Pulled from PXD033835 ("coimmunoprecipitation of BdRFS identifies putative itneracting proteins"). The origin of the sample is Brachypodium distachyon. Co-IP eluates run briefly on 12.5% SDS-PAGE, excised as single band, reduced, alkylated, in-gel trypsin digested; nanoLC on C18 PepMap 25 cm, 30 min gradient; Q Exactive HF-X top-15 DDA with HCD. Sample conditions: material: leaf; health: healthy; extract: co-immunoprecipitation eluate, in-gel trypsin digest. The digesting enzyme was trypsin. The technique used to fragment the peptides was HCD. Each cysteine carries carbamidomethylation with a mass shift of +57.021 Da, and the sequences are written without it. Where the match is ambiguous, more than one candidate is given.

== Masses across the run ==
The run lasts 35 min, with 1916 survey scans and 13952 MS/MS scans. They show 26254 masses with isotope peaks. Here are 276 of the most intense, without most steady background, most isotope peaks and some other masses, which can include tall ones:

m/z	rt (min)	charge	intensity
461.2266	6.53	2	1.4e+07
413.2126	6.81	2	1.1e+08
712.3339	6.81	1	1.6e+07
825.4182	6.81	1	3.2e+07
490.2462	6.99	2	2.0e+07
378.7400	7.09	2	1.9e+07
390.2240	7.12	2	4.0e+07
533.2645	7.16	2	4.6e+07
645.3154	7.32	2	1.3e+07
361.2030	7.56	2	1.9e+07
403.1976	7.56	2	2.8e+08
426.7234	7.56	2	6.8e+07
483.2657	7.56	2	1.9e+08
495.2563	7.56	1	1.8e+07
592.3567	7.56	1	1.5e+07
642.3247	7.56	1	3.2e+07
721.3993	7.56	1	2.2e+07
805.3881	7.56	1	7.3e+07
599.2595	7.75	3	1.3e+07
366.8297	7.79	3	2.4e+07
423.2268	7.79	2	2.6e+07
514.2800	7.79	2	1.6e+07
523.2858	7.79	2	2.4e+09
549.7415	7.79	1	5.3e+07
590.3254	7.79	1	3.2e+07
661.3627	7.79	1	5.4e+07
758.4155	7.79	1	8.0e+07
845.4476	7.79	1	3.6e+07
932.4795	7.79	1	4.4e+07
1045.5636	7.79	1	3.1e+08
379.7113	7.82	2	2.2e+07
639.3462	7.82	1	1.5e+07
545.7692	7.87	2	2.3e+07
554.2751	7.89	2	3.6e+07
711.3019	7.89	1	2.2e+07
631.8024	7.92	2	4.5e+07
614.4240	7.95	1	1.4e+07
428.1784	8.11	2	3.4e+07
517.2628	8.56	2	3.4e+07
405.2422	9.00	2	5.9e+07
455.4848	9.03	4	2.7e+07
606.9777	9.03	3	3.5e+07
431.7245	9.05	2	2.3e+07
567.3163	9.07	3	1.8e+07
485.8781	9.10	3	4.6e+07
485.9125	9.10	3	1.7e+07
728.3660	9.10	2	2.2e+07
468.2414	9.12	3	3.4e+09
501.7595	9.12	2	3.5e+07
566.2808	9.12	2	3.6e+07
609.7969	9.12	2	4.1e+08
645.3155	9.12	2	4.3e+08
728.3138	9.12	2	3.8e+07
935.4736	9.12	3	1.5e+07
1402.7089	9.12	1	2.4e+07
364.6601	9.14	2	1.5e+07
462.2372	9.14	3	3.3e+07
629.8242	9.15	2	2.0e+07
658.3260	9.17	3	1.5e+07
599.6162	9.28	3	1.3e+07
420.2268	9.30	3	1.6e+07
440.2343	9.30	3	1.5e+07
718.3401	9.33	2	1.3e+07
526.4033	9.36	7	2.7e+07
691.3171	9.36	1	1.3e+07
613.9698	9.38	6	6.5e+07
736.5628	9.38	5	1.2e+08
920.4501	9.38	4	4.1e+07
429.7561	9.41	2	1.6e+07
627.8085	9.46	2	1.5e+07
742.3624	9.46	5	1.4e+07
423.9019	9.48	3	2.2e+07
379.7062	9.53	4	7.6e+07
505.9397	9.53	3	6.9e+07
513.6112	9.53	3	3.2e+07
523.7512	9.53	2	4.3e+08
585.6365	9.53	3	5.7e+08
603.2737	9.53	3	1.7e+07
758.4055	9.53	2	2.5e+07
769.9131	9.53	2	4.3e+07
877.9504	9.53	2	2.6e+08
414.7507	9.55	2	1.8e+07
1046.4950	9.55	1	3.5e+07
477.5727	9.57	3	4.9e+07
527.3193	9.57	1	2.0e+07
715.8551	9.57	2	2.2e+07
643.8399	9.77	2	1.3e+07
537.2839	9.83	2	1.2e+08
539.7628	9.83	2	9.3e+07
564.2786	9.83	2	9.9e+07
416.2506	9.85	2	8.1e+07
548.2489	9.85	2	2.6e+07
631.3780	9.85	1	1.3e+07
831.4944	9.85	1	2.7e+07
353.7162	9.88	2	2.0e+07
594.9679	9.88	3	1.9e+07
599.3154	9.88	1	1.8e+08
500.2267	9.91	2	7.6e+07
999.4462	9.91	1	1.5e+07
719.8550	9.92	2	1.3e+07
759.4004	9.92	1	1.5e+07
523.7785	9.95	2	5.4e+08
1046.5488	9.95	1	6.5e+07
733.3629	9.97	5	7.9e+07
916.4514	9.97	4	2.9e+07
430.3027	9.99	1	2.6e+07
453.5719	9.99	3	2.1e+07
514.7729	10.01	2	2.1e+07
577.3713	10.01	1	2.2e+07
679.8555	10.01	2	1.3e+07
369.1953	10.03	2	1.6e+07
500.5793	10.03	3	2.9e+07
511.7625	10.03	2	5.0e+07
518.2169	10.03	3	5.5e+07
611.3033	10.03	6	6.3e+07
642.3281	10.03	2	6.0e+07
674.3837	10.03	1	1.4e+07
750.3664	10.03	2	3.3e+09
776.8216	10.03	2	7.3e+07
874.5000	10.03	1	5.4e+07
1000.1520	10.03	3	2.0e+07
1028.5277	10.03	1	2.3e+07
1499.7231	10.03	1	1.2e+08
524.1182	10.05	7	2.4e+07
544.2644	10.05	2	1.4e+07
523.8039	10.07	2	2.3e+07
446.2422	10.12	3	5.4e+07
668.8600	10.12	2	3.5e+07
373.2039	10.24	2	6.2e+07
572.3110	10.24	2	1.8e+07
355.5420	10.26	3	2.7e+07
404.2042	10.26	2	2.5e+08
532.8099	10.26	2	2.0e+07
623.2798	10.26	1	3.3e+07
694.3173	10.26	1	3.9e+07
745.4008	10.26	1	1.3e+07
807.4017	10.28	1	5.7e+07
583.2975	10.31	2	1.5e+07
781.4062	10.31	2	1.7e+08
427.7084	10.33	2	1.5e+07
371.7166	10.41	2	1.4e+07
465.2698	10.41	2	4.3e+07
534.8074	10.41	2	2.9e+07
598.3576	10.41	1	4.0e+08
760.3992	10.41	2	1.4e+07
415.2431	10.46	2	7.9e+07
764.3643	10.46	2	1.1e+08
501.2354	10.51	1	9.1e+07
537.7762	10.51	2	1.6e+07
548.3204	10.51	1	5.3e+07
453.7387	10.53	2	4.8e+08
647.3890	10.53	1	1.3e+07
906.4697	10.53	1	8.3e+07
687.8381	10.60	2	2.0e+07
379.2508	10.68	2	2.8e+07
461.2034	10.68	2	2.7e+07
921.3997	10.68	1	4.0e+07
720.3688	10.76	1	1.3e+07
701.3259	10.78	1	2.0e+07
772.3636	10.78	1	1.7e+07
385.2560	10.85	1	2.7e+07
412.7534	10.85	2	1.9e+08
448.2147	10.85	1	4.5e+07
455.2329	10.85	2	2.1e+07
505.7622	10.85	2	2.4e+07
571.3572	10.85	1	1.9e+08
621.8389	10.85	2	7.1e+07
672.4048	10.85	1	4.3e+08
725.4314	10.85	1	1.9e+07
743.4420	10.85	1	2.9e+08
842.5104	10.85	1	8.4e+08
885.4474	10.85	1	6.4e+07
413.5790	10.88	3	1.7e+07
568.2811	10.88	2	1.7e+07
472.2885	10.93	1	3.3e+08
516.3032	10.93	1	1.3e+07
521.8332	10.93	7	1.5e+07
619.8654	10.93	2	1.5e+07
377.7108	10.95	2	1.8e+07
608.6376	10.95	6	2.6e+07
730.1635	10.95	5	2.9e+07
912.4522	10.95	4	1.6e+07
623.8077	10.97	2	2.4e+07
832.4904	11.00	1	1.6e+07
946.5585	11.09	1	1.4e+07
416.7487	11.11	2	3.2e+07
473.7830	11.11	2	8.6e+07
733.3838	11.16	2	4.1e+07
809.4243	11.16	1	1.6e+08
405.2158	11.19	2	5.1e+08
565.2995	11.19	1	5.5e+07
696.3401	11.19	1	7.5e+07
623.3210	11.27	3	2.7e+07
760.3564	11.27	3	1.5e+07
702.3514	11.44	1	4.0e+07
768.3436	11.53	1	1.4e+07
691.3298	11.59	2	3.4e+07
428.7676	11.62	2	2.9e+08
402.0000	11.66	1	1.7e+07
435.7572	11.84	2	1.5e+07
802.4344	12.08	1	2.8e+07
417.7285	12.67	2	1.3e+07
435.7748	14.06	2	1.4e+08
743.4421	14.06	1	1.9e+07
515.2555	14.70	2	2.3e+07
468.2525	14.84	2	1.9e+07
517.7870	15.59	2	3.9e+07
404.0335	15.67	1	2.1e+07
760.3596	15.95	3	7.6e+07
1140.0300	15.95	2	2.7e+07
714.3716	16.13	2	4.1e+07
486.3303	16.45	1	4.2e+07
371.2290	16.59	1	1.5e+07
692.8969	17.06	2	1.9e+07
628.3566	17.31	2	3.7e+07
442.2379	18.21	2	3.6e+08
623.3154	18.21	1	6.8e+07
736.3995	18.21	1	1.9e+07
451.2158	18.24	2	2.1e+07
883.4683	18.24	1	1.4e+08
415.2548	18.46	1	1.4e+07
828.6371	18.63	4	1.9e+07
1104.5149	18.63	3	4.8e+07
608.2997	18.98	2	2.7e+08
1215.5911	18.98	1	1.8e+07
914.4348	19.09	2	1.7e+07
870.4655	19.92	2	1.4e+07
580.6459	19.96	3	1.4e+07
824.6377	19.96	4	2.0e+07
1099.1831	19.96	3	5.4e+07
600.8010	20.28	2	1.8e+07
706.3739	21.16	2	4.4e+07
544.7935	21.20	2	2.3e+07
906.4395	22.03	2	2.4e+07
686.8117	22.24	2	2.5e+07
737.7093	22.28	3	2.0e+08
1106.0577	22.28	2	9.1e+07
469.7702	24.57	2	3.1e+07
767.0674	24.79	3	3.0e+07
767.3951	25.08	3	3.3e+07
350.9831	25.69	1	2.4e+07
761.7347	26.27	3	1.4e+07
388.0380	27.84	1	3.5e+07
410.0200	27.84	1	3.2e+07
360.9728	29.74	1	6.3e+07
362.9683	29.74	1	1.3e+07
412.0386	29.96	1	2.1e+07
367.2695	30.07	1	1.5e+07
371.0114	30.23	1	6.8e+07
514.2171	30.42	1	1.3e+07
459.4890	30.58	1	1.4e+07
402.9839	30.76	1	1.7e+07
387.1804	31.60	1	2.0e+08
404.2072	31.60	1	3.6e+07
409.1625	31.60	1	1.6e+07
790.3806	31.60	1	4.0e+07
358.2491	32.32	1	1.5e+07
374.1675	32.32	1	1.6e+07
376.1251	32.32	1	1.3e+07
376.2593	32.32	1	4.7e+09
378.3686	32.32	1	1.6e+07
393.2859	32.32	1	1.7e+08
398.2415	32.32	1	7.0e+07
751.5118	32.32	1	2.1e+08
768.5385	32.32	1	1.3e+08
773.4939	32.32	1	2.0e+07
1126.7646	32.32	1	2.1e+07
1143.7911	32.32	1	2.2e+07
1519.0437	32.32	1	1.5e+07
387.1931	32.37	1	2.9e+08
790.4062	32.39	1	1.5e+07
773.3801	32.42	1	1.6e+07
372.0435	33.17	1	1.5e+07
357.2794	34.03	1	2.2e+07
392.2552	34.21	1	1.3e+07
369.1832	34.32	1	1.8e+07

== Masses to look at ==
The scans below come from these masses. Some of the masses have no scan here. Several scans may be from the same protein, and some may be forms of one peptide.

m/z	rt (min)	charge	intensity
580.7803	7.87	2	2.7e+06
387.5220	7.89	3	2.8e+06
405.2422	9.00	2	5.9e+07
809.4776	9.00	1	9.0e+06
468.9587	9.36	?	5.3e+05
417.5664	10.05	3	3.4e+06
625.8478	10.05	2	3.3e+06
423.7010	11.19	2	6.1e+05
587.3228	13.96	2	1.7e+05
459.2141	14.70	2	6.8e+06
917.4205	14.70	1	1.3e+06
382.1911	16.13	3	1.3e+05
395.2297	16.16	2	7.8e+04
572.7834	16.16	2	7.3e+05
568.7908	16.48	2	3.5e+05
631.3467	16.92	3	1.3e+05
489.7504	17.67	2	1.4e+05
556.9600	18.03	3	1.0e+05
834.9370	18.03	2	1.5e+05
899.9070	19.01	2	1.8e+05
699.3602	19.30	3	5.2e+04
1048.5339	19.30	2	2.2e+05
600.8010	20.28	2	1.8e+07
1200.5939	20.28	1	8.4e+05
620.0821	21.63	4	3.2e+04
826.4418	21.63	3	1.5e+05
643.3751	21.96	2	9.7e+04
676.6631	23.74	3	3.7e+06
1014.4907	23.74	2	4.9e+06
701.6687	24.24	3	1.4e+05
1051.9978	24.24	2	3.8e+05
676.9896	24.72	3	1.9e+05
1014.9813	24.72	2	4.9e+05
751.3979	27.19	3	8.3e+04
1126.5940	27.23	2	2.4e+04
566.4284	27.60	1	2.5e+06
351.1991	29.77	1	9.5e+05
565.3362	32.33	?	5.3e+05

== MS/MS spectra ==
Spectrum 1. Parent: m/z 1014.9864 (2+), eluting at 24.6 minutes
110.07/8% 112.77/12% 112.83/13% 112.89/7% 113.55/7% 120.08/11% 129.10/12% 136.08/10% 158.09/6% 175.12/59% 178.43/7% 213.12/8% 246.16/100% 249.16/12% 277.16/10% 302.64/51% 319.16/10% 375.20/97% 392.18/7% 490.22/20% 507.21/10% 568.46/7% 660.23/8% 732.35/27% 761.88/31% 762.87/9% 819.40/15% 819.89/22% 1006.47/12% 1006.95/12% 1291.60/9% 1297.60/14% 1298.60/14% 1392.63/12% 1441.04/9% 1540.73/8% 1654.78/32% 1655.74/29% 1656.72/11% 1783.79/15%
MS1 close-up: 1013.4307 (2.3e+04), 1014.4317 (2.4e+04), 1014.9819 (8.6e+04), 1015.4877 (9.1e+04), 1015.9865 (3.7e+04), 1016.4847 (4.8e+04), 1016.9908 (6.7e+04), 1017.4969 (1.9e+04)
Sequences that fit:
#1 LYDDLTTGFRN(deam)LEDEAR (0.99)
From: V-type proton ATPase catalytic subunit A (LOC100842214, I1GVU2)
Peak annotations: y2 (246.16), y3 (375.20), y1 (175.12), b14 (1654.78), y13(2+) (761.88), y6 (732.35), y14(2+) isotope (819.89), y4 (490.22), b15 (1783.79), y14(2+) (819.40), b11 isotope (1298.60), b11 (1297.60), a2 (249.16), y12-17 (1392.63), precursor-17(2+) (1006.47), imm(F) (120.08), imm(Y) (136.08), b2 (277.16), b4 (507.21), y11-17 (1291.60), b3 (392.18), y1-17 (158.09)

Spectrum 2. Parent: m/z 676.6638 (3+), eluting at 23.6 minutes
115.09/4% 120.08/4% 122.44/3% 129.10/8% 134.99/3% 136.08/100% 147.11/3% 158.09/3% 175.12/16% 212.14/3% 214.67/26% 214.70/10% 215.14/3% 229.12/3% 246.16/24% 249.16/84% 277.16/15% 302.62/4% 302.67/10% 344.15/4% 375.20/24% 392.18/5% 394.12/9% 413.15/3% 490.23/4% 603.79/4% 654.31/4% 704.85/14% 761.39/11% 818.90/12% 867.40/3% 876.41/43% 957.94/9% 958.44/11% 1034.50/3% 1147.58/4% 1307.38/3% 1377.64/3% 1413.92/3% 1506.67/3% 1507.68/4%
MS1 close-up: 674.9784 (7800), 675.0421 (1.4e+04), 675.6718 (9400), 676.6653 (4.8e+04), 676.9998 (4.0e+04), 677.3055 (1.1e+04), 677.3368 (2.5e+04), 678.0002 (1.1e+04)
Relative to scan 1, this peptide measures about 0.99 Da lighter. The peaks in common include scan 1's b2, b3, y1, y2, y3 and y4. Shifted by that mass, divided by the ion's charge: that scan's y13(2+) to 761.39, y14(2+) to 818.90.
Sequences that fit:
#1 LYDDLTTGFRNLEDEAR (0.99)
From: V-type proton ATPase catalytic subunit A (LOC100842214, I1GVU2)
Peak annotations: imm(Y) (136.08), a2 (249.16), y15(2+) (876.41), y2 (246.16), y3 (375.20), y1 (175.12), b2 (277.16), y12(2+) (704.85), y14(2+) (818.90), y16(2+) isotope (958.44), y13(2+) (761.39), int. YDD (394.12), y16(2+) (957.94), b3 (392.18), imm(F) (120.08), int. DDL (344.15), y11(2+) (654.31), y4 (490.23), y10(2+) (603.79), y1-17 (158.09), int. DL (229.12), y15-18(2+) (867.40), int. LT (215.14)

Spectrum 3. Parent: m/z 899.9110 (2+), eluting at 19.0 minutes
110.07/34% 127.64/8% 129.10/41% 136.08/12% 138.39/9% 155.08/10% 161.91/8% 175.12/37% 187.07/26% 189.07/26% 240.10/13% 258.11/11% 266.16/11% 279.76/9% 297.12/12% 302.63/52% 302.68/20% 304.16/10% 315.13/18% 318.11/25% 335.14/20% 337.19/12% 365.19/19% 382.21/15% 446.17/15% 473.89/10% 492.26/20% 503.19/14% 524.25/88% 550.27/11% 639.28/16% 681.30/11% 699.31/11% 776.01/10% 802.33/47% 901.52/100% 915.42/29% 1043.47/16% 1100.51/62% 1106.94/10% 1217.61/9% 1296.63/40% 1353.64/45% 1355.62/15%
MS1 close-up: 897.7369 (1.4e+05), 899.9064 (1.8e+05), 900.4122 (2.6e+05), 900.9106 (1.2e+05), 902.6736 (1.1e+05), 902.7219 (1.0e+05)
Sequences that fit:
#1 MGEQGPVGQIYDGYER (0.99)
From: C3H1-type domain-containing protein (LOC100841804, A0A2K2CJA2)
Peak annotations: y4 (524.25), y9 (1100.51), y6 (802.33), y12 (1353.64), y11 (1296.63), y1 (175.12), y7 (915.42), int. GE (187.07), b2 (189.07), b3 (318.11), int. GEQ (315.13), y8 (1043.47), y5 (639.28), b4 (446.17), int. QGPV (382.21), b5 (503.19), int. EQ-18 (240.10), int. GEQ-18 (297.12), imm(Y) (136.08), int. EQ (258.11), b7 (699.31), b7-18 (681.30), y2 (304.16), int. GP (155.08)

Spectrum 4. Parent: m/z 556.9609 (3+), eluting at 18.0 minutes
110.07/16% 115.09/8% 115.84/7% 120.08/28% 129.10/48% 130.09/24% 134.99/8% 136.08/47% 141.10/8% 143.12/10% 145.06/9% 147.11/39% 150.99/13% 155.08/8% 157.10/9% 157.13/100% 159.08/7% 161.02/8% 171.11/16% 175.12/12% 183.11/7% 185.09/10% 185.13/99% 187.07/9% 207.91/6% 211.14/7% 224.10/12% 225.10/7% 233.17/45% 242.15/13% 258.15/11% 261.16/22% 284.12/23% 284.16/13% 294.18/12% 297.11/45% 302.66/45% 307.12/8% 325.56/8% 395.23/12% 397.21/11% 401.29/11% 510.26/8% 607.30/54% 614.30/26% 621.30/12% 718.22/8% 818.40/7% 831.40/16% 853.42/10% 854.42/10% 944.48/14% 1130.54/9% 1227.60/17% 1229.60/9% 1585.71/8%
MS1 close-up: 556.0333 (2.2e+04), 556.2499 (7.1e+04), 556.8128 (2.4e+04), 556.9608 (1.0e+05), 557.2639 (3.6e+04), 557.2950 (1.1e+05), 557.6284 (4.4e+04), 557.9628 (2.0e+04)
Sequences that fit:
#1 IAIGSPGELSHPDTFK (0.99)
From: Tonoplast intrinsic protein (LOC100843246, I1HVT6)
Peak annotations: a2 (157.13), b2 (185.13), y5 (607.30), y1-18 (129.10), y1 (147.11), imm(F) (120.08), y11(2+) (614.30), y1-17 (130.09), int. PGE (284.12), y11 (1227.60), int. IG (171.11), y7 (831.40), imm(H) (110.07), y8 (944.48), int. AIG (242.15), y2 (294.18), int. PGELSH (621.30), y3 (395.23), int. IGS (258.15), int. PGEL (397.21), int. SP (185.09), int. IG-28 (143.12), int. SP-28 (157.10), y10 (1130.54), int. GE (187.07), int. GS (145.06), y4 (510.26), int. PG (155.08), int. GE-28 (159.08), int. SH (225.10)

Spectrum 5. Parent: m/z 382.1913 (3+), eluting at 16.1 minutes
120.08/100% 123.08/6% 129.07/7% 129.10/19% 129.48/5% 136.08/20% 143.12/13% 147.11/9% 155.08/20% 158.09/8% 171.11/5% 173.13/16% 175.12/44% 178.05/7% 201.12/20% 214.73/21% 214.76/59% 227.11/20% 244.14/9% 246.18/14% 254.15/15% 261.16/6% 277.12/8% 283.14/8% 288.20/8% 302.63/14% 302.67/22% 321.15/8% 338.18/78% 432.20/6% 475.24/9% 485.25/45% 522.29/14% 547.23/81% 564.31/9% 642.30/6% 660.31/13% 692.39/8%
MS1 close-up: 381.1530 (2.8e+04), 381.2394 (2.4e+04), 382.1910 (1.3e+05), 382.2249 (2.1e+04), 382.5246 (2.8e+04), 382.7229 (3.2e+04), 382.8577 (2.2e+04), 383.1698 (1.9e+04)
Sequences that fit:
#1 SRMGDLFYR (0.99)
From: V-type proton ATPase catalytic subunit A (LOC100842214, I1GVU2)
Peak annotations: imm(F) (120.08), b5 (547.23), y2 (338.18), y3 (485.25), y1 (175.12), b2-17 (227.11), imm(Y) (136.08), b6 (660.31), b2 (244.14), y1-17 (158.09), y2-17 (321.15), b6-18 (642.30), b4 (432.20)

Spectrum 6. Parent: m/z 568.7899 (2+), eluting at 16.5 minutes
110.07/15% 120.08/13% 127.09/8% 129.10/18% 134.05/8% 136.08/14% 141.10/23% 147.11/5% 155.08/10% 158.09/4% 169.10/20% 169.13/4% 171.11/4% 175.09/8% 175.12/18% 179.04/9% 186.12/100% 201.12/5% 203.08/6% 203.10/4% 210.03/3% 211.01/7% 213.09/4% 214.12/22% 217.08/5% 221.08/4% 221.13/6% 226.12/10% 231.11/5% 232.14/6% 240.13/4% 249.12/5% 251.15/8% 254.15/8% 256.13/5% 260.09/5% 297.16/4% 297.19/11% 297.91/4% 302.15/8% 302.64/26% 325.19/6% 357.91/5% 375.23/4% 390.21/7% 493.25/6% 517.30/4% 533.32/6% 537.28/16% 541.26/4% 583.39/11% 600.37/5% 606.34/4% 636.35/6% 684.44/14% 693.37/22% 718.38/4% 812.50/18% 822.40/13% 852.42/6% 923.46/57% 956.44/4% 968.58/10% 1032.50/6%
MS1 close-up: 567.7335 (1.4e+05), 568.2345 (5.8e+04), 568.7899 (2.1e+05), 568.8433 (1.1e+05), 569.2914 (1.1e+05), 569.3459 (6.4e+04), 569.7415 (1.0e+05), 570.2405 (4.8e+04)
Sequences that fit:
#1 NVTESLNFGR (0.99)
From: C3H1-type domain-containing protein (LOC100841804, A0A2K2CJA2)
Peak annotations: a2 (186.12), y8 (923.46), b2 (214.12), y6 (693.37), y1 (175.12), imm(F) (120.08), y7 (822.40), y2 (232.14), y4 (493.25), y5 (606.34), b3-18 (297.16), y1-17 (158.09)

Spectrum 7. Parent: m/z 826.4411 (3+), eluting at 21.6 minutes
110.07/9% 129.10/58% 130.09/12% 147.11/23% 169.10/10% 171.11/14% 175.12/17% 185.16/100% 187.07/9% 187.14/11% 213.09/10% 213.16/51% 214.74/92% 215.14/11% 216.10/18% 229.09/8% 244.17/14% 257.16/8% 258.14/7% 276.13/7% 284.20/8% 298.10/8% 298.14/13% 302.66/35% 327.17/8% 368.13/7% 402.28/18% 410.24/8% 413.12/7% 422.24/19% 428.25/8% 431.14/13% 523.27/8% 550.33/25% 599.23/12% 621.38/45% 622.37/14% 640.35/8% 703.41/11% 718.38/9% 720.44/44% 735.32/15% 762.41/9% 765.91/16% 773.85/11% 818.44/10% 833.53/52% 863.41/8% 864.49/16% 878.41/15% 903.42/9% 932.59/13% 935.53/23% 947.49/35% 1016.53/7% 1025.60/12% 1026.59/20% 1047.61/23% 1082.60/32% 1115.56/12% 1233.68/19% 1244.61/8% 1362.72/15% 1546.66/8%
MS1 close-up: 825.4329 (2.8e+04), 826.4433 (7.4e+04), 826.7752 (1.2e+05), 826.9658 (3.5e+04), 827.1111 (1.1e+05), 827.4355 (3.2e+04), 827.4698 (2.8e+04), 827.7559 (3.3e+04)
Sequences that fit:
#1 LVSQKFEDPAEGEDVLVAKFQK (0.99)
From: V-type proton ATPase catalytic subunit A (LOC100842214, I1GVU2)
Peak annotations: a2 (185.16), y1-18 (129.10), y7 (833.53), b2 (213.16), y5 (621.38), y6 (720.44), b8 (947.49), y4 (550.33), y1 (147.11), y9 (1047.61), y11 (1233.68), y3 (422.24), int. SQ (216.10), y14(2+) (765.91), y12 (1362.72), int. VA (171.11), int. PAE (298.14), int. EGED (431.14), y8 (932.59), y1-17 (130.09), int. PAEGED (599.23), b10 (1115.56), b6 (703.41), int. PA (169.10), int. DP (213.09), int. EG (187.07), b11 (1244.61), int. LVA (284.20), y2-18 (257.16), b4-18 (410.24), b4 (428.25), y18-18(2+) (1016.53), y2-17 (258.14), int. FQ (276.13)
Probably mixed in: VLNDKFASFIDKVR, charge 2, m/z 826.46; its peaks: y1 (175.12), y3 (402.28), y7 (864.49), y8 (935.53), y9 (1082.60)

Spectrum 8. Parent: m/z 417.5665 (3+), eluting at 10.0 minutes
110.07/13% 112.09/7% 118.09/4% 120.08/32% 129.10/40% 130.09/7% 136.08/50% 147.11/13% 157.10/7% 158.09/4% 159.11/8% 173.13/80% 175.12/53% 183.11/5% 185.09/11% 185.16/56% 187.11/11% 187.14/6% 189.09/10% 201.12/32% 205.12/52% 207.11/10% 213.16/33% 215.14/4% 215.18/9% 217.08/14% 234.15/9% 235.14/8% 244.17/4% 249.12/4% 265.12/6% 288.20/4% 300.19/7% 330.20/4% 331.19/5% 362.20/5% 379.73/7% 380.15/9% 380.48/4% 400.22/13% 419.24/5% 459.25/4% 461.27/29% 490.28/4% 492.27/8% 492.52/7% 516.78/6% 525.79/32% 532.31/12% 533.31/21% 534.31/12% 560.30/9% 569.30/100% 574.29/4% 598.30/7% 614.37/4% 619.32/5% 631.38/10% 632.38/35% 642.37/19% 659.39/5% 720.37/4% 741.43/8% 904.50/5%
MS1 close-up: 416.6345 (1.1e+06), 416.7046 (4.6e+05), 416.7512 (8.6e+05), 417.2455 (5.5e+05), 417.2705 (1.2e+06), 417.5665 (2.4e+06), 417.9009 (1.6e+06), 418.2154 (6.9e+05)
Sequences that fit:
#1 ISEYVSQLRR (0.99)
From: Ferritin (LOC100837024, I1IV67)
Peak annotations: y9(2+) (569.30), a2 (173.13), y1 (175.12), imm(Y) (136.08), b2 (201.12), y8(2+) (525.79), y7(2+) (461.27), y5-17 (642.37), int. SE (217.08), int. VS (187.11), int. SE-28 (189.09), y9-18(2+) (560.30), int. SEY (380.15), int. VS-28 (159.11), y6-17 (741.43), imm(R-17) (112.09), y6(2+) (379.73), y8-18(2+) (516.78), b2-18 (183.11), y7-17 (904.50), y5 (659.39), y1-17 (158.09), y5(2+) (330.20)
Probably mixed in: SLVGLGGTK, charge 2, m/z 416.25; its peaks: y1 (147.11), b3 (300.19), y4 (362.20), y6 (532.31), y7 (631.38)

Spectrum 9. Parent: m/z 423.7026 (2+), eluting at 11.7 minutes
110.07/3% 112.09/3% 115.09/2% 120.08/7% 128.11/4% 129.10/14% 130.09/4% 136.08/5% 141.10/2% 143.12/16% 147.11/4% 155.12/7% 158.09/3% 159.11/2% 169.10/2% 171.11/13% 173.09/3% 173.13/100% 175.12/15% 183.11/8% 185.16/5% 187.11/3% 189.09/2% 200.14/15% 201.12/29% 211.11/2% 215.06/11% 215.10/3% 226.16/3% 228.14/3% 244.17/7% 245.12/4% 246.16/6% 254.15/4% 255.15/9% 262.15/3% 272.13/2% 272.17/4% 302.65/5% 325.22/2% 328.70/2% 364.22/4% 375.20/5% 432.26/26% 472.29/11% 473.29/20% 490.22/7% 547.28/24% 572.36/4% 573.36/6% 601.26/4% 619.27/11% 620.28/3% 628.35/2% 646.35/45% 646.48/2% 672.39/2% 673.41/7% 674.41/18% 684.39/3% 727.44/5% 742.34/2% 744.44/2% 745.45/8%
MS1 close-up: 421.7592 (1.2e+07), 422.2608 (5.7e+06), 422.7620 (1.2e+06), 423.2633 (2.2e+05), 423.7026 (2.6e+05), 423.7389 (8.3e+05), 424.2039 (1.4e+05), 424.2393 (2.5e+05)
Relative to scan 2, this peptide measures about 1181.58 Da lighter. The peaks in common include scan 2's y1, y2, y3 and y4.
Sequences that fit:
#1 NLEDEAR (0.90)
From: V-type proton ATPase catalytic subunit A (LOC100842214, I1GVU2)
Peak annotations: y1 (175.12), a2 (200.14), y5 (619.27), y4 (490.22), y2 (246.16), y3 (375.20), b5 (601.26), y1-17 (158.09), b2 (228.14), imm(R-17) (112.09), b2-17 (211.11)

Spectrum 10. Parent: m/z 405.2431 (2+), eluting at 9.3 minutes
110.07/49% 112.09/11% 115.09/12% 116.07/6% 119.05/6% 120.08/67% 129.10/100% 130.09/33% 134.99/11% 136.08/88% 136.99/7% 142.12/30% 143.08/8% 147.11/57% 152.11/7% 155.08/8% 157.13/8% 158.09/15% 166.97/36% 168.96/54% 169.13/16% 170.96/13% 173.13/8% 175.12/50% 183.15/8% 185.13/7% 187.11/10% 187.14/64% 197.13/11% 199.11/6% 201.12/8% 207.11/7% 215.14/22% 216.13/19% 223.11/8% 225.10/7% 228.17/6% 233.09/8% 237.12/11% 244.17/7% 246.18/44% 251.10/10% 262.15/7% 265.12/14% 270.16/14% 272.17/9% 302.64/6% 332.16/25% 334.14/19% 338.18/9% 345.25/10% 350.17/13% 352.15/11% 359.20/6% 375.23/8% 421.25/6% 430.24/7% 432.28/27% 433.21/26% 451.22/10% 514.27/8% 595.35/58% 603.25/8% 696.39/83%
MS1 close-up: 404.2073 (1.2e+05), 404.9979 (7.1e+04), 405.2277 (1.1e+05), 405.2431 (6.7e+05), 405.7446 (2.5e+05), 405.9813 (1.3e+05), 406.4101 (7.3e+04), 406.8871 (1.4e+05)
Sequences that fit:
#1 ITYSVVK (0.95)
From: V-type proton ATPase catalytic subunit A (LOC100842214, I1GVU2)
Peak annotations: y1-18 (129.10), imm(Y) (136.08), y6 (696.39), a2 (187.14), y5 (595.35), y1 (147.11), y2 (246.18), y1-17 (130.09), y4 (432.28), int. YSV-18 (332.16), b2 (215.14), int. TYS-18 (334.14), int. YSV (350.17), int. TYS (352.15), b2-18 (197.13), int. TYSV (451.22), y3 (345.25), y2-18 (228.17)

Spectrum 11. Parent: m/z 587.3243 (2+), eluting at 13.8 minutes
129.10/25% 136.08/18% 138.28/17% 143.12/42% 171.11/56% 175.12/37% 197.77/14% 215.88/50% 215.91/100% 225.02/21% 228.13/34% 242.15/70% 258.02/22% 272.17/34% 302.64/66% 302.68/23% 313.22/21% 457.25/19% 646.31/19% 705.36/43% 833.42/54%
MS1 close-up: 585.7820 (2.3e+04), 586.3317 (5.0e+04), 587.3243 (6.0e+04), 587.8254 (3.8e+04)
Sequences that fit:
#1 IGAVQTFGQPR (0.99)
From: Fungal lipase-type domain-containing protein (LOC100843264, I1HLP4)
Peak annotations: b3 (242.15), b2 (171.11), y7 (833.42), y6 (705.36), a2 (143.12), y1 (175.12), y2 (272.17), int. VQ (228.13), y4 (457.25)

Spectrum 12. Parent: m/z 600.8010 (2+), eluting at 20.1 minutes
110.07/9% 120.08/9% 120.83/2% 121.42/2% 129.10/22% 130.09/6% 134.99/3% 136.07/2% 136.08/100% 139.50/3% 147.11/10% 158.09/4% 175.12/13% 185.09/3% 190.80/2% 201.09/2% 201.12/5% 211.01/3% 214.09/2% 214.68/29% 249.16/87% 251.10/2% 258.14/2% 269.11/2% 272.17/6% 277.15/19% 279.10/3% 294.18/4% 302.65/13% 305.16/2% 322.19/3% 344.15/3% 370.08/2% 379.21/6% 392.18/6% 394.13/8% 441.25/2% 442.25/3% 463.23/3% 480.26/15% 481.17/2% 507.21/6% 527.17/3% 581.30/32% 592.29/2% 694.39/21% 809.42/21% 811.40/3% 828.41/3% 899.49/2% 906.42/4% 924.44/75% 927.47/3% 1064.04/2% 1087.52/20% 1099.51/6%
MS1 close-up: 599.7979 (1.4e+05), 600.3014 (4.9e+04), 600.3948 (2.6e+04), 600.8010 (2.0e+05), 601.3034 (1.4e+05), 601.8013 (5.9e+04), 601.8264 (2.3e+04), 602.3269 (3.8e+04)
Relative to scan 2, the neutral mass is about 827.38 Da lighter. Recurring here: that scan's b2, b3 and y1.
Sequences that fit:
#1 LYDDLTTGFR (0.99)
From: V-type proton ATPase catalytic subunit A (LOC100842214, I1GVU2)
Peak annotations: imm(Y) (136.08), a2 (249.16), y8 (924.44), y5 (581.30), y7 (809.42), y6 (694.39), b2 (277.15), y4 (480.26), y1 (175.12), imm(F) (120.08), int. YDD (394.13), b4 (507.21), b3 (392.18), y3 (379.21), y1-17 (158.09), int. YD (279.10), y2 (322.19), int. DDL (344.15), y4-17 (463.23), precursor-17(2+) (592.29), y2-17 (305.16), int. YD-28 (251.10)

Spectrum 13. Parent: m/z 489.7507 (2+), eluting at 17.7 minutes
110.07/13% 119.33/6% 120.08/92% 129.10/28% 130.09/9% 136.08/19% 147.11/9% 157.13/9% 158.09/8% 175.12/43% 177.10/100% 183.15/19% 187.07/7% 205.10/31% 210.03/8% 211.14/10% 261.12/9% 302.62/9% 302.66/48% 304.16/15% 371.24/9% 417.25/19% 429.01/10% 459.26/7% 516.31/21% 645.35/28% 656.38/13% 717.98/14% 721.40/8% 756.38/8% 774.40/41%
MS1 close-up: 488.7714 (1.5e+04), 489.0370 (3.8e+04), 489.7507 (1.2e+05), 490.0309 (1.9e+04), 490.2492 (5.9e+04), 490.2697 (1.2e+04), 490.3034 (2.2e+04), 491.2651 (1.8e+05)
Sequences that fit:
#1 GFEEVLER (0.99)
From: RING-type domain-containing protein (LOC100821907, I1HVE9)
Peak annotations: a2 (177.10), imm(F) (120.08), y1 (175.12), y6 (774.40), b2 (205.10), y5 (645.35), y4 (516.31), y3 (417.25), y2 (304.16), y6-18 (756.38), y1-17 (158.09)

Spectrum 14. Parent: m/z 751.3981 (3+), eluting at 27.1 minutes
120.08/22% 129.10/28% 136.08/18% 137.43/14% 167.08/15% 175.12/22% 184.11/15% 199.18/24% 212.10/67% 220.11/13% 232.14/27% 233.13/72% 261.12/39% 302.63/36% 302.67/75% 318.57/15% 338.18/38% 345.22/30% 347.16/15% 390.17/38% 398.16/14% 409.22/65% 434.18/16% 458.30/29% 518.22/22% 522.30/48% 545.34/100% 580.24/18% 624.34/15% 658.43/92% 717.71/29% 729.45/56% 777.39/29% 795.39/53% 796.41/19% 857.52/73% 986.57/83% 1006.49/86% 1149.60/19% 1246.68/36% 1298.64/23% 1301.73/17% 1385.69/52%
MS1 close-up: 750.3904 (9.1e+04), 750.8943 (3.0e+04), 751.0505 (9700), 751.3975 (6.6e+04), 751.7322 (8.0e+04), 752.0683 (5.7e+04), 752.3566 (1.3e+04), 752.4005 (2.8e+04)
Sequences that fit:
#1 SLHAIN(deam)GTPNPYEQAISIIGR (0.90)
From: RING-type domain-containing protein (LOC100821907, I1HVE9)
Peak annotations: y5 (545.34), y6 (658.43), b10 (1006.49), y9 (986.57), y8 (857.52), int. PY-28 (233.13), int. PN (212.10), b4 (409.22), y7 (729.45), b8 (795.39), b5 (522.30), int. PY (261.12), int. PYE (390.17), b3 (338.18), y11 (1246.68), y3 (345.22), y4 (458.30), b8-18 (777.39), y2 (232.14), int. PYEQ (518.22), y1 (175.12), imm(Y) (136.08), int. PN-28 (184.11)

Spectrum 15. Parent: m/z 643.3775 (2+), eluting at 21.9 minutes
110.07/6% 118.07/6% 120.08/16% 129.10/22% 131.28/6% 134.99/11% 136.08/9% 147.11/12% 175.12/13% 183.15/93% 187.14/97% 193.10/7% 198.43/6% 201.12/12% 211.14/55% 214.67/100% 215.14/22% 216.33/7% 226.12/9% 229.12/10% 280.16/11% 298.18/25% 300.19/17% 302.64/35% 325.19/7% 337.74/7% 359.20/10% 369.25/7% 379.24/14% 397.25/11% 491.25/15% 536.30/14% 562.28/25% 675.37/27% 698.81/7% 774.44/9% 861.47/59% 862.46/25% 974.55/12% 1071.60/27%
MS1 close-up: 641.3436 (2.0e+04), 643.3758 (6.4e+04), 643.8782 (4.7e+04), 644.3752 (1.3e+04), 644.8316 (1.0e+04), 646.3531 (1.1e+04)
Sequences that fit:
#1 TIPLSVIADQTK (0.99)
From: PCI domain-containing protein (LOC100841254, I1I6J0)
Peak annotations: a2 (187.14), y8 (861.47), y10 (1071.60), y6 (675.37), y5 (562.28), int. PLS (298.18), y1-18 (129.10), b2 (215.14), int. LSV (300.19), y4 (491.25), y10(2+) (536.30), y1 (147.11), y9 (974.55), int. PLS-18 (280.16), int. PLSV (397.25), y3-17 (359.20), y7 (774.44)

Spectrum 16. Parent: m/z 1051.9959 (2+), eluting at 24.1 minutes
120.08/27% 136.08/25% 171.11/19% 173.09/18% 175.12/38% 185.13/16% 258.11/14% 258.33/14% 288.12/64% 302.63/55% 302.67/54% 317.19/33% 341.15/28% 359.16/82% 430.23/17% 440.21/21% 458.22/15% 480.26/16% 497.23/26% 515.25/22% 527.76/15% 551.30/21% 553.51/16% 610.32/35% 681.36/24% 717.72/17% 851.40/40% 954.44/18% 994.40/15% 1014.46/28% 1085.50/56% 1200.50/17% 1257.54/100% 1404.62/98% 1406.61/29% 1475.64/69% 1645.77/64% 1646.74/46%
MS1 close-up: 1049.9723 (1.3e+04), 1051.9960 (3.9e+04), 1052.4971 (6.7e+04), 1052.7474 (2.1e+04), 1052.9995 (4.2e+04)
Sequences that fit:
#1 TADAVGLAFGDAYGNEAYAAR (0.99)
From: Embryo-specific protein 3 (LOC104582503, I1HCG8)
Peak annotations: y12 (1257.54), y13 (1404.62), b4 (359.16), y14 (1475.64), b3 (288.12), y16 (1645.77), y10 (1085.50), y8 (851.40), y1 (175.12), b7-18 (610.32), y3 (317.19), b15-17 (1406.61), b4-18 (341.15), y9 (1014.46), imm(F) (120.08), b6-18 (497.23), imm(Y) (136.08), b8-18 (681.36), b6 (515.25), b5-18 (440.21), y5 (551.30), int. AV (171.11), b2 (173.09), a5 (430.23), y4 (480.26), int. LA (185.13), b5 (458.22), int. ADA (258.11)

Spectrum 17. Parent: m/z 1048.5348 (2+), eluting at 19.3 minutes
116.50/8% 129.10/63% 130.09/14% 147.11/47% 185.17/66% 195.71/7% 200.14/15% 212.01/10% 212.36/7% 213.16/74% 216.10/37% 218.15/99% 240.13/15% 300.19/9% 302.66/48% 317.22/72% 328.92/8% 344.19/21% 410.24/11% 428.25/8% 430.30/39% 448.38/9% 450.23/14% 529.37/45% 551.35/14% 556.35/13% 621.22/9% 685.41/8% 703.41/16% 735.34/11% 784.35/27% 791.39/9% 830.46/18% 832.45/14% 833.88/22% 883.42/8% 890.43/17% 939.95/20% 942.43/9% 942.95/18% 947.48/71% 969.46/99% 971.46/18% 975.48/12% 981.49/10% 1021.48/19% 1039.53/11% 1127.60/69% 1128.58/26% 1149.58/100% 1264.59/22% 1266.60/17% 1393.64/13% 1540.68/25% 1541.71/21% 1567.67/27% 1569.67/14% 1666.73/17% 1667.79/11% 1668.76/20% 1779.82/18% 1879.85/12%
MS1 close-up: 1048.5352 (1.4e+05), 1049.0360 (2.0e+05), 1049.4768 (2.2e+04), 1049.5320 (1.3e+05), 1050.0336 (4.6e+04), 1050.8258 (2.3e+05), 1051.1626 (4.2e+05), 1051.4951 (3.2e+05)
Compared with scan 7, the neutral mass is about 381.25 Da lighter. Shared peaks include scan 7's b2, b4, b6, b8 and y1. Shifted by that mass: scan 7's y12 to 981.49 (y9 here).
Sequences that fit:
#1 LVSQKFEDPAEGEDVLVAK, carrying a sodium ion in place of a proton (+21.982 Da) at an undetermined site (0.90)
From: V-type proton ATPase catalytic subunit A (LOC100842214, I1GVU2)
Peak annotations: y11 (1149.58), y2 (218.15), b2 (213.16), y3 (317.22), b8 (947.48), a2 (185.17), y1-18 (129.10), y1 (147.11), y5 (529.37), y4 (430.30), int. SQ (216.10), b14(2+) (784.35), b14 (1567.67), y14 (1540.68), y12 (1264.59), b15(2+) (833.88), int. SQK (344.19), b17(2+) (939.95), b16 (1779.82), y8 (830.46), b16(2+) (890.43), b15 (1666.73), b11 (1266.60), b6 (703.41), y2-18 (200.14), b7 (832.45), y1-17 (130.09), b5 (556.35), y13 (1393.64), b18(2+) (975.48), precursor-18(2+) (1039.53), b4-18 (410.24), y9 (981.49), b3 (300.19), b6-18 (685.41), b4 (428.25)

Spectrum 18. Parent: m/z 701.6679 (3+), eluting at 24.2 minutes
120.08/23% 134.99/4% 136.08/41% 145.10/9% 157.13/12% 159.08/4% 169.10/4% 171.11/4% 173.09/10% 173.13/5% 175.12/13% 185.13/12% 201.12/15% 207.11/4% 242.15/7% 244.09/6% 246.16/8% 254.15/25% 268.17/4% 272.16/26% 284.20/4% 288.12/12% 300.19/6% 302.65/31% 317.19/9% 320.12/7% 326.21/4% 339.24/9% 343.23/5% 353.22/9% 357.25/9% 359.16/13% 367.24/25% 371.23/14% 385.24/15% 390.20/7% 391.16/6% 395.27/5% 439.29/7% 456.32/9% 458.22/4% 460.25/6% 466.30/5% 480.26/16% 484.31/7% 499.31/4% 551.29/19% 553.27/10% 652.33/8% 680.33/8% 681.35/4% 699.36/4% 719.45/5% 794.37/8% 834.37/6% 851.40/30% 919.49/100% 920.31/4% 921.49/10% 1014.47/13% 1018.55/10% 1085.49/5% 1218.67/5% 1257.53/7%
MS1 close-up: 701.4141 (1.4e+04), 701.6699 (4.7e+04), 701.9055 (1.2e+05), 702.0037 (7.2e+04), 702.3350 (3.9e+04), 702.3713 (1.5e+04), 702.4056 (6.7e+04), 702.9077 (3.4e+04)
The same neutral mass as scan 16, at another charge and at about the same time. Recurring here: scan 16's y1, y3, y4, y5, y8, y9, y10 and y12.
Sequences that fit:
#1 TADAVGLAFGDAYGNEAYAAR (0.99)
From: Embryo-specific protein 3 (LOC104582503, I1HCG8)
Peak annotations: imm(Y) (136.08), y8 (851.40), imm(F) (120.08), y5 (551.29), y4 (480.26), y9 (1014.47), y1 (175.12), b4 (359.16), b3 (288.12), b2 (173.09), a2 (145.10), y3 (317.19), y7 (794.37), y2 (246.16), y6 (680.33), y12 (1257.53), int. FGD (320.12), int. GLA (242.15), int. GDA (244.09), y8-17 (834.37), int. AFGD (391.16), y10 (1085.49), b8 (699.36), b8-18 (681.35), b5 (458.22)

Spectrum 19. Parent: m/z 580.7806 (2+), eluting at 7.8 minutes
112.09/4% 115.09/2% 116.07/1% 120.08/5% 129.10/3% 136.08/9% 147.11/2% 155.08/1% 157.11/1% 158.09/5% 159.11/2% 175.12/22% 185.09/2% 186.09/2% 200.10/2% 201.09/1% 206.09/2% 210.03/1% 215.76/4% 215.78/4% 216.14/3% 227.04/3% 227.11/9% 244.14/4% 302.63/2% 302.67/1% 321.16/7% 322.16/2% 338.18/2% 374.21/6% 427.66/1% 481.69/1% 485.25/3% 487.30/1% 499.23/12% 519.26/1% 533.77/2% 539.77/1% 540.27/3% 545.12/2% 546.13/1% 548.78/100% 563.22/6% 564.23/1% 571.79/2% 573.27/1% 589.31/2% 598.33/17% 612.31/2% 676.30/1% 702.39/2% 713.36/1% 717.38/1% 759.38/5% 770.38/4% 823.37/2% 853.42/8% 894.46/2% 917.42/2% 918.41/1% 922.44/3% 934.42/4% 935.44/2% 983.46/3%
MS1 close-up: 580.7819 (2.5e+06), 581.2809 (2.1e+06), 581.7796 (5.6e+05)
Relative to scan 5, this peptide measures about 15.99 Da heavier. Recurring here: that scan's b2, y1, y2 and y3. Shifted by that mass: that scan's b5 to 563.22, b6 to 676.30.
Sequences that fit:
#1 SRM(ox)GDLFYR (0.99)
From: V-type proton ATPase catalytic subunit A (LOC100842214, I1GVU2)
Peak annotations: precursor-64(2+) (548.78), y1 (175.12), y4 (598.33), b5-64 (499.23), b2-17 (227.11), imm(Y) (136.08), y7-64 (853.42), y2-17 (321.16), b5 (563.22), b7-64 (759.38), y1-17 (158.09), imm(F) (120.08), imm(R-17) (112.09), y6 (770.38), b2 (244.14), b8-64 (922.44), y3 (485.25), a2 (216.14), b6-64 (612.31), b7 (823.37), y2 (338.18), y7 (917.42), b6 (676.30), y1-18 (157.11), y5 (713.36)

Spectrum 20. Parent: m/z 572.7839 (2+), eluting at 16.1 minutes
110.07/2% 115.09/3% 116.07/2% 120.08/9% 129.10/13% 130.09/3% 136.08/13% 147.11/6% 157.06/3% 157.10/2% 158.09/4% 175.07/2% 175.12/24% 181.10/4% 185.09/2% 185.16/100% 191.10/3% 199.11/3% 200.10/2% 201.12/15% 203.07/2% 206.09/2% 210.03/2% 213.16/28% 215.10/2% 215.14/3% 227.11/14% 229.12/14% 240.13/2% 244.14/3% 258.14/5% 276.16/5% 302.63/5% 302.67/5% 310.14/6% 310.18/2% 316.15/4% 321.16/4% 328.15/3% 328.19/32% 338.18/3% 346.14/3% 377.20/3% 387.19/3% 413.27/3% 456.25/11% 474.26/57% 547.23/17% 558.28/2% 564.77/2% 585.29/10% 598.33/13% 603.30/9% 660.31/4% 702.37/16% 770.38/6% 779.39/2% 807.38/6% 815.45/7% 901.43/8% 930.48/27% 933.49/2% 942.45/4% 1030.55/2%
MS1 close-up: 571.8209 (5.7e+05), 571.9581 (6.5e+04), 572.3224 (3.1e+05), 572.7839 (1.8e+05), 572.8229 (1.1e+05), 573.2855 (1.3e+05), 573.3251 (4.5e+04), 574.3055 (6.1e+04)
The same neutral mass as scan 5, in a different charge state and at about the same time. Recurring here: that scan's b2, b5, b6, y1 and y2.
Sequences that fit:
#1 SRMGDLFYR (0.99)
From: V-type proton ATPase catalytic subunit A (LOC100842214, I1GVU2)
Peak annotations: y1 (175.12), b5 (547.23), b2-17 (227.11), y4 (598.33), imm(Y) (136.08), imm(F) (120.08), y7 (901.43), y6 (770.38), b7 (807.38), y2-17 (321.16), b6 (660.31), y1-17 (158.09), y2 (338.18), b2 (244.14)

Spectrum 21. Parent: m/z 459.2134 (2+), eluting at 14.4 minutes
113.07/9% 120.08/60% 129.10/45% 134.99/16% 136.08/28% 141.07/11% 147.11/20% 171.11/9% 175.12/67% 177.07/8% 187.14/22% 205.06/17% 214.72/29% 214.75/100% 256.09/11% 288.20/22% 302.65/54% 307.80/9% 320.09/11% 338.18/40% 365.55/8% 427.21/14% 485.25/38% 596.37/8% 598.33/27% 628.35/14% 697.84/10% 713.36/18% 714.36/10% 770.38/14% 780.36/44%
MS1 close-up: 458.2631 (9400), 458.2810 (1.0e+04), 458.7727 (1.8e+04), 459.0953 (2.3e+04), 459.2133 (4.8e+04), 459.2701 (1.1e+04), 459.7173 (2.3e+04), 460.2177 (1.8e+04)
Against scan 19, this peptide measures about 243.13 Da lighter. Shared peaks include scan 19's y1, y2, y3, y4, y5 and y6. Shifted by that mass: scan 19's b5 to 320.09 (b3 here).
Sequences that fit:
#1 M(ox)GDLFYR (0.99)
From: V-type proton ATPase catalytic subunit A (LOC100842214, I1GVU2)
Peak annotations: y1 (175.12), imm(F) (120.08), y2 (338.18), y3 (485.25), imm(Y) (136.08), y4 (598.33), y5 (713.36), b2 (205.06), y6 (770.38), precursor-64(2+) (427.21), b3-64 (256.09), b3 (320.09), b2-64 (141.07), a2 (177.07)

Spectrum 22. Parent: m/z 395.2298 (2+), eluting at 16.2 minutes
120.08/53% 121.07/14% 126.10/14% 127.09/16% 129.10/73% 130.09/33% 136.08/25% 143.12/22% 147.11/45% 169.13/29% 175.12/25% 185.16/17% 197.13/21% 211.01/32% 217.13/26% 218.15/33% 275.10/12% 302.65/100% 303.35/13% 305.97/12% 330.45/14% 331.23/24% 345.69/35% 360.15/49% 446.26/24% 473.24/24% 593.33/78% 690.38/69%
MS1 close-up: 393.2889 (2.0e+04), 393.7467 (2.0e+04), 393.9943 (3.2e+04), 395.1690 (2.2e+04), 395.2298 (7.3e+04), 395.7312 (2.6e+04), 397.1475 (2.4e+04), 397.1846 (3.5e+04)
Sequences that fit:
#1 VPFDLAK (0.99)
From: Fungal lipase-type domain-containing protein (LOC100843264, I1HLP4)
Peak annotations: y5 (593.33), y1-18 (129.10), y6 (690.38), imm(F) (120.08), int. PFD (360.15), y1 (147.11), y6(2+) (345.69), y1-17 (130.09), y2 (218.15), a2 (169.13), y3 (331.23), y4 (446.26), int. PFDL (473.24), b2 (197.13)

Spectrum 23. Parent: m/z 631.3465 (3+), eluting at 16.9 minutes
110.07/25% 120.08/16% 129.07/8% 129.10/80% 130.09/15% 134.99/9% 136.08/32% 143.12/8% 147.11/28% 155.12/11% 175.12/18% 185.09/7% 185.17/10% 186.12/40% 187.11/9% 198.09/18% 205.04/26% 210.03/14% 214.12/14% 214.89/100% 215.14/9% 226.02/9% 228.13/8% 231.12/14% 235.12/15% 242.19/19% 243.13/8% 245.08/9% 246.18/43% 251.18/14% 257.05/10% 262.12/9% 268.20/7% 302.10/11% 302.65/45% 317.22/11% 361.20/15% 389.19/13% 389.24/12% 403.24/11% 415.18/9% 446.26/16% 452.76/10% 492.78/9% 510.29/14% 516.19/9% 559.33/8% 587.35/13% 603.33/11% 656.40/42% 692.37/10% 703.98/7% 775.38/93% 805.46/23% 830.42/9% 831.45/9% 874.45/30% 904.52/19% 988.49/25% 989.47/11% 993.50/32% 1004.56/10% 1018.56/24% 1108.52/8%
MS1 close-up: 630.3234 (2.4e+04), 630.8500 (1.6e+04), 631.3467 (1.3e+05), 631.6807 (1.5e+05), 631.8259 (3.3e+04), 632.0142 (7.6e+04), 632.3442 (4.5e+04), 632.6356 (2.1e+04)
Sequences that fit: unassigned

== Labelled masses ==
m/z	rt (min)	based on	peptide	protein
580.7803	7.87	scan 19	SRM(ox)GDLFYR	V-type proton ATPase catalytic subunit A (I1GVU2)
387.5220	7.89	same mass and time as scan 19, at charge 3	SRM(ox)GDLFYR	V-type proton ATPase catalytic subunit A (I1GVU2)
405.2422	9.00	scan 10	ITYSVVK	V-type proton ATPase catalytic subunit A (I1GVU2)
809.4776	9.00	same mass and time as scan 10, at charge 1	ITYSVVK	V-type proton ATPase catalytic subunit A (I1GVU2)
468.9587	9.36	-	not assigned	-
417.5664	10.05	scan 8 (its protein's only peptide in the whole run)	ISEYVSQLRR	Ferritin (I1IV67) (rests on one peptide)
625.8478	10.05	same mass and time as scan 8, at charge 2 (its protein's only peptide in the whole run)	ISEYVSQLRR	Ferritin (I1IV67) (rests on one peptide)
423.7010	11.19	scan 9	NLEDEAR	V-type proton ATPase catalytic subunit A (I1GVU2)
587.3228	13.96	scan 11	IGAVQTFGQPR	Fungal lipase-type domain-containing protein (I1HLP4)
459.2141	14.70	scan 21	M(ox)GDLFYR	V-type proton ATPase catalytic subunit A (I1GVU2)
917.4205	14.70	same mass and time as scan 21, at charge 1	M(ox)GDLFYR	V-type proton ATPase catalytic subunit A (I1GVU2)
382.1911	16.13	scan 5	SRMGDLFYR	V-type proton ATPase catalytic subunit A (I1GVU2)
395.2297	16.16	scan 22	VPFDLAK	Fungal lipase-type domain-containing protein (I1HLP4)
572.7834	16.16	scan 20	SRMGDLFYR	V-type proton ATPase catalytic subunit A (I1GVU2)
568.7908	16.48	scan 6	NVTESLNFGR	C3H1-type domain-containing protein (A0A2K2CJA2)
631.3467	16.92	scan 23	not assigned	-
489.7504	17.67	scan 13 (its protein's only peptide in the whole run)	GFEEVLER	RING-type domain-containing protein (I1HVE9) (rests on one peptide)
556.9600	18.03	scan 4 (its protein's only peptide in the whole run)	IAIGSPGELSHPDTFK	Tonoplast intrinsic protein (I1HVT6) (rests on one peptide)
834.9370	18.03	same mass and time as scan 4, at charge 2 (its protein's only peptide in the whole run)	IAIGSPGELSHPDTFK	Tonoplast intrinsic protein (I1HVT6) (rests on one peptide)
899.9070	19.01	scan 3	MGEQGPVGQIYDGYER	C3H1-type domain-containing protein (A0A2K2CJA2)
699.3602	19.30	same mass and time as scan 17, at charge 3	LVSQKFEDPAEGEDVLVAK with a sodium ion in place of a proton (+21.982 Da); the site is not settled	V-type proton ATPase catalytic subunit A (I1GVU2)
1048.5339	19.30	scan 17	LVSQKFEDPAEGEDVLVAK, carrying a sodium ion in place of a proton (+21.982 Da) at an undetermined site	V-type proton ATPase catalytic subunit A (I1GVU2)
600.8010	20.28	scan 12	LYDDLTTGFR	V-type proton ATPase catalytic subunit A (I1GVU2)
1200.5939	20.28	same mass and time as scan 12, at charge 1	LYDDLTTGFR	V-type proton ATPase catalytic subunit A (I1GVU2)
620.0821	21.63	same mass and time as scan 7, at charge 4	LVSQKFEDPAEGEDVLVAKFQK	V-type proton ATPase catalytic subunit A (I1GVU2)
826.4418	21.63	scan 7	LVSQKFEDPAEGEDVLVAKFQK	V-type proton ATPase catalytic subunit A (I1GVU2)
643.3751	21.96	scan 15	TIPLSVIADQTK	PCI domain-containing protein (I1I6J0)
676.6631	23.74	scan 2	LYDDLTTGFRNLEDEAR	V-type proton ATPase catalytic subunit A (I1GVU2)
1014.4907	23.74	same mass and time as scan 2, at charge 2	LYDDLTTGFRNLEDEAR	V-type proton ATPase catalytic subunit A (I1GVU2)
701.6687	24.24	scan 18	TADAVGLAFGDAYGNEAYAAR	Embryo-specific protein 3 (I1HCG8)
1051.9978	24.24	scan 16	TADAVGLAFGDAYGNEAYAAR	Embryo-specific protein 3 (I1HCG8)
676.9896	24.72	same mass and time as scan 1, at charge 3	LYDDLTTGFRN(deam)LEDEAR	V-type proton ATPase catalytic subunit A (I1GVU2)
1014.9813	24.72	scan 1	LYDDLTTGFRN(deam)LEDEAR	V-type proton ATPase catalytic subunit A (I1GVU2)
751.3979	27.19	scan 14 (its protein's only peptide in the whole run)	SLHAIN(deam)GTPNPYEQAISIIGR	RING-type domain-containing protein (I1HVE9) (rests on one peptide)
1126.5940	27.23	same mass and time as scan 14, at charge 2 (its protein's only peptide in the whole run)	SLHAIN(deam)GTPNPYEQAISIIGR	RING-type domain-containing protein (I1HVE9) (rests on one peptide)
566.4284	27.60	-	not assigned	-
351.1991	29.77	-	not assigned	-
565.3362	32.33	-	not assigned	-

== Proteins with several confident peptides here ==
- Scans 1, 2, 5, 7, 9, 10, 12, 17, 19, 20 and 21: 8 peptides of V-type proton ATPase catalytic subunit A (LOC100842214, I1GVU2). These scans cover residues 567-621 of its 621 residues.
- Scans 3 and 6: 2 peptides of C3H1-type domain-containing protein (LOC100841804, A0A2K2CJA2). These scans cover residues 423-438 and 607-616 of its 785 residues.
- Scans 11 and 22: 2 peptides of Fungal lipase-type domain-containing protein (LOC100843264, I1HLP4). These scans cover residues 365-375 and 414-420 of its 523 residues.
- Scans 13 and 14: 2 peptides of RING-type domain-containing protein (LOC100821907, I1HVE9). These scans cover residues 82-102 and 140-147 of its 388 residues.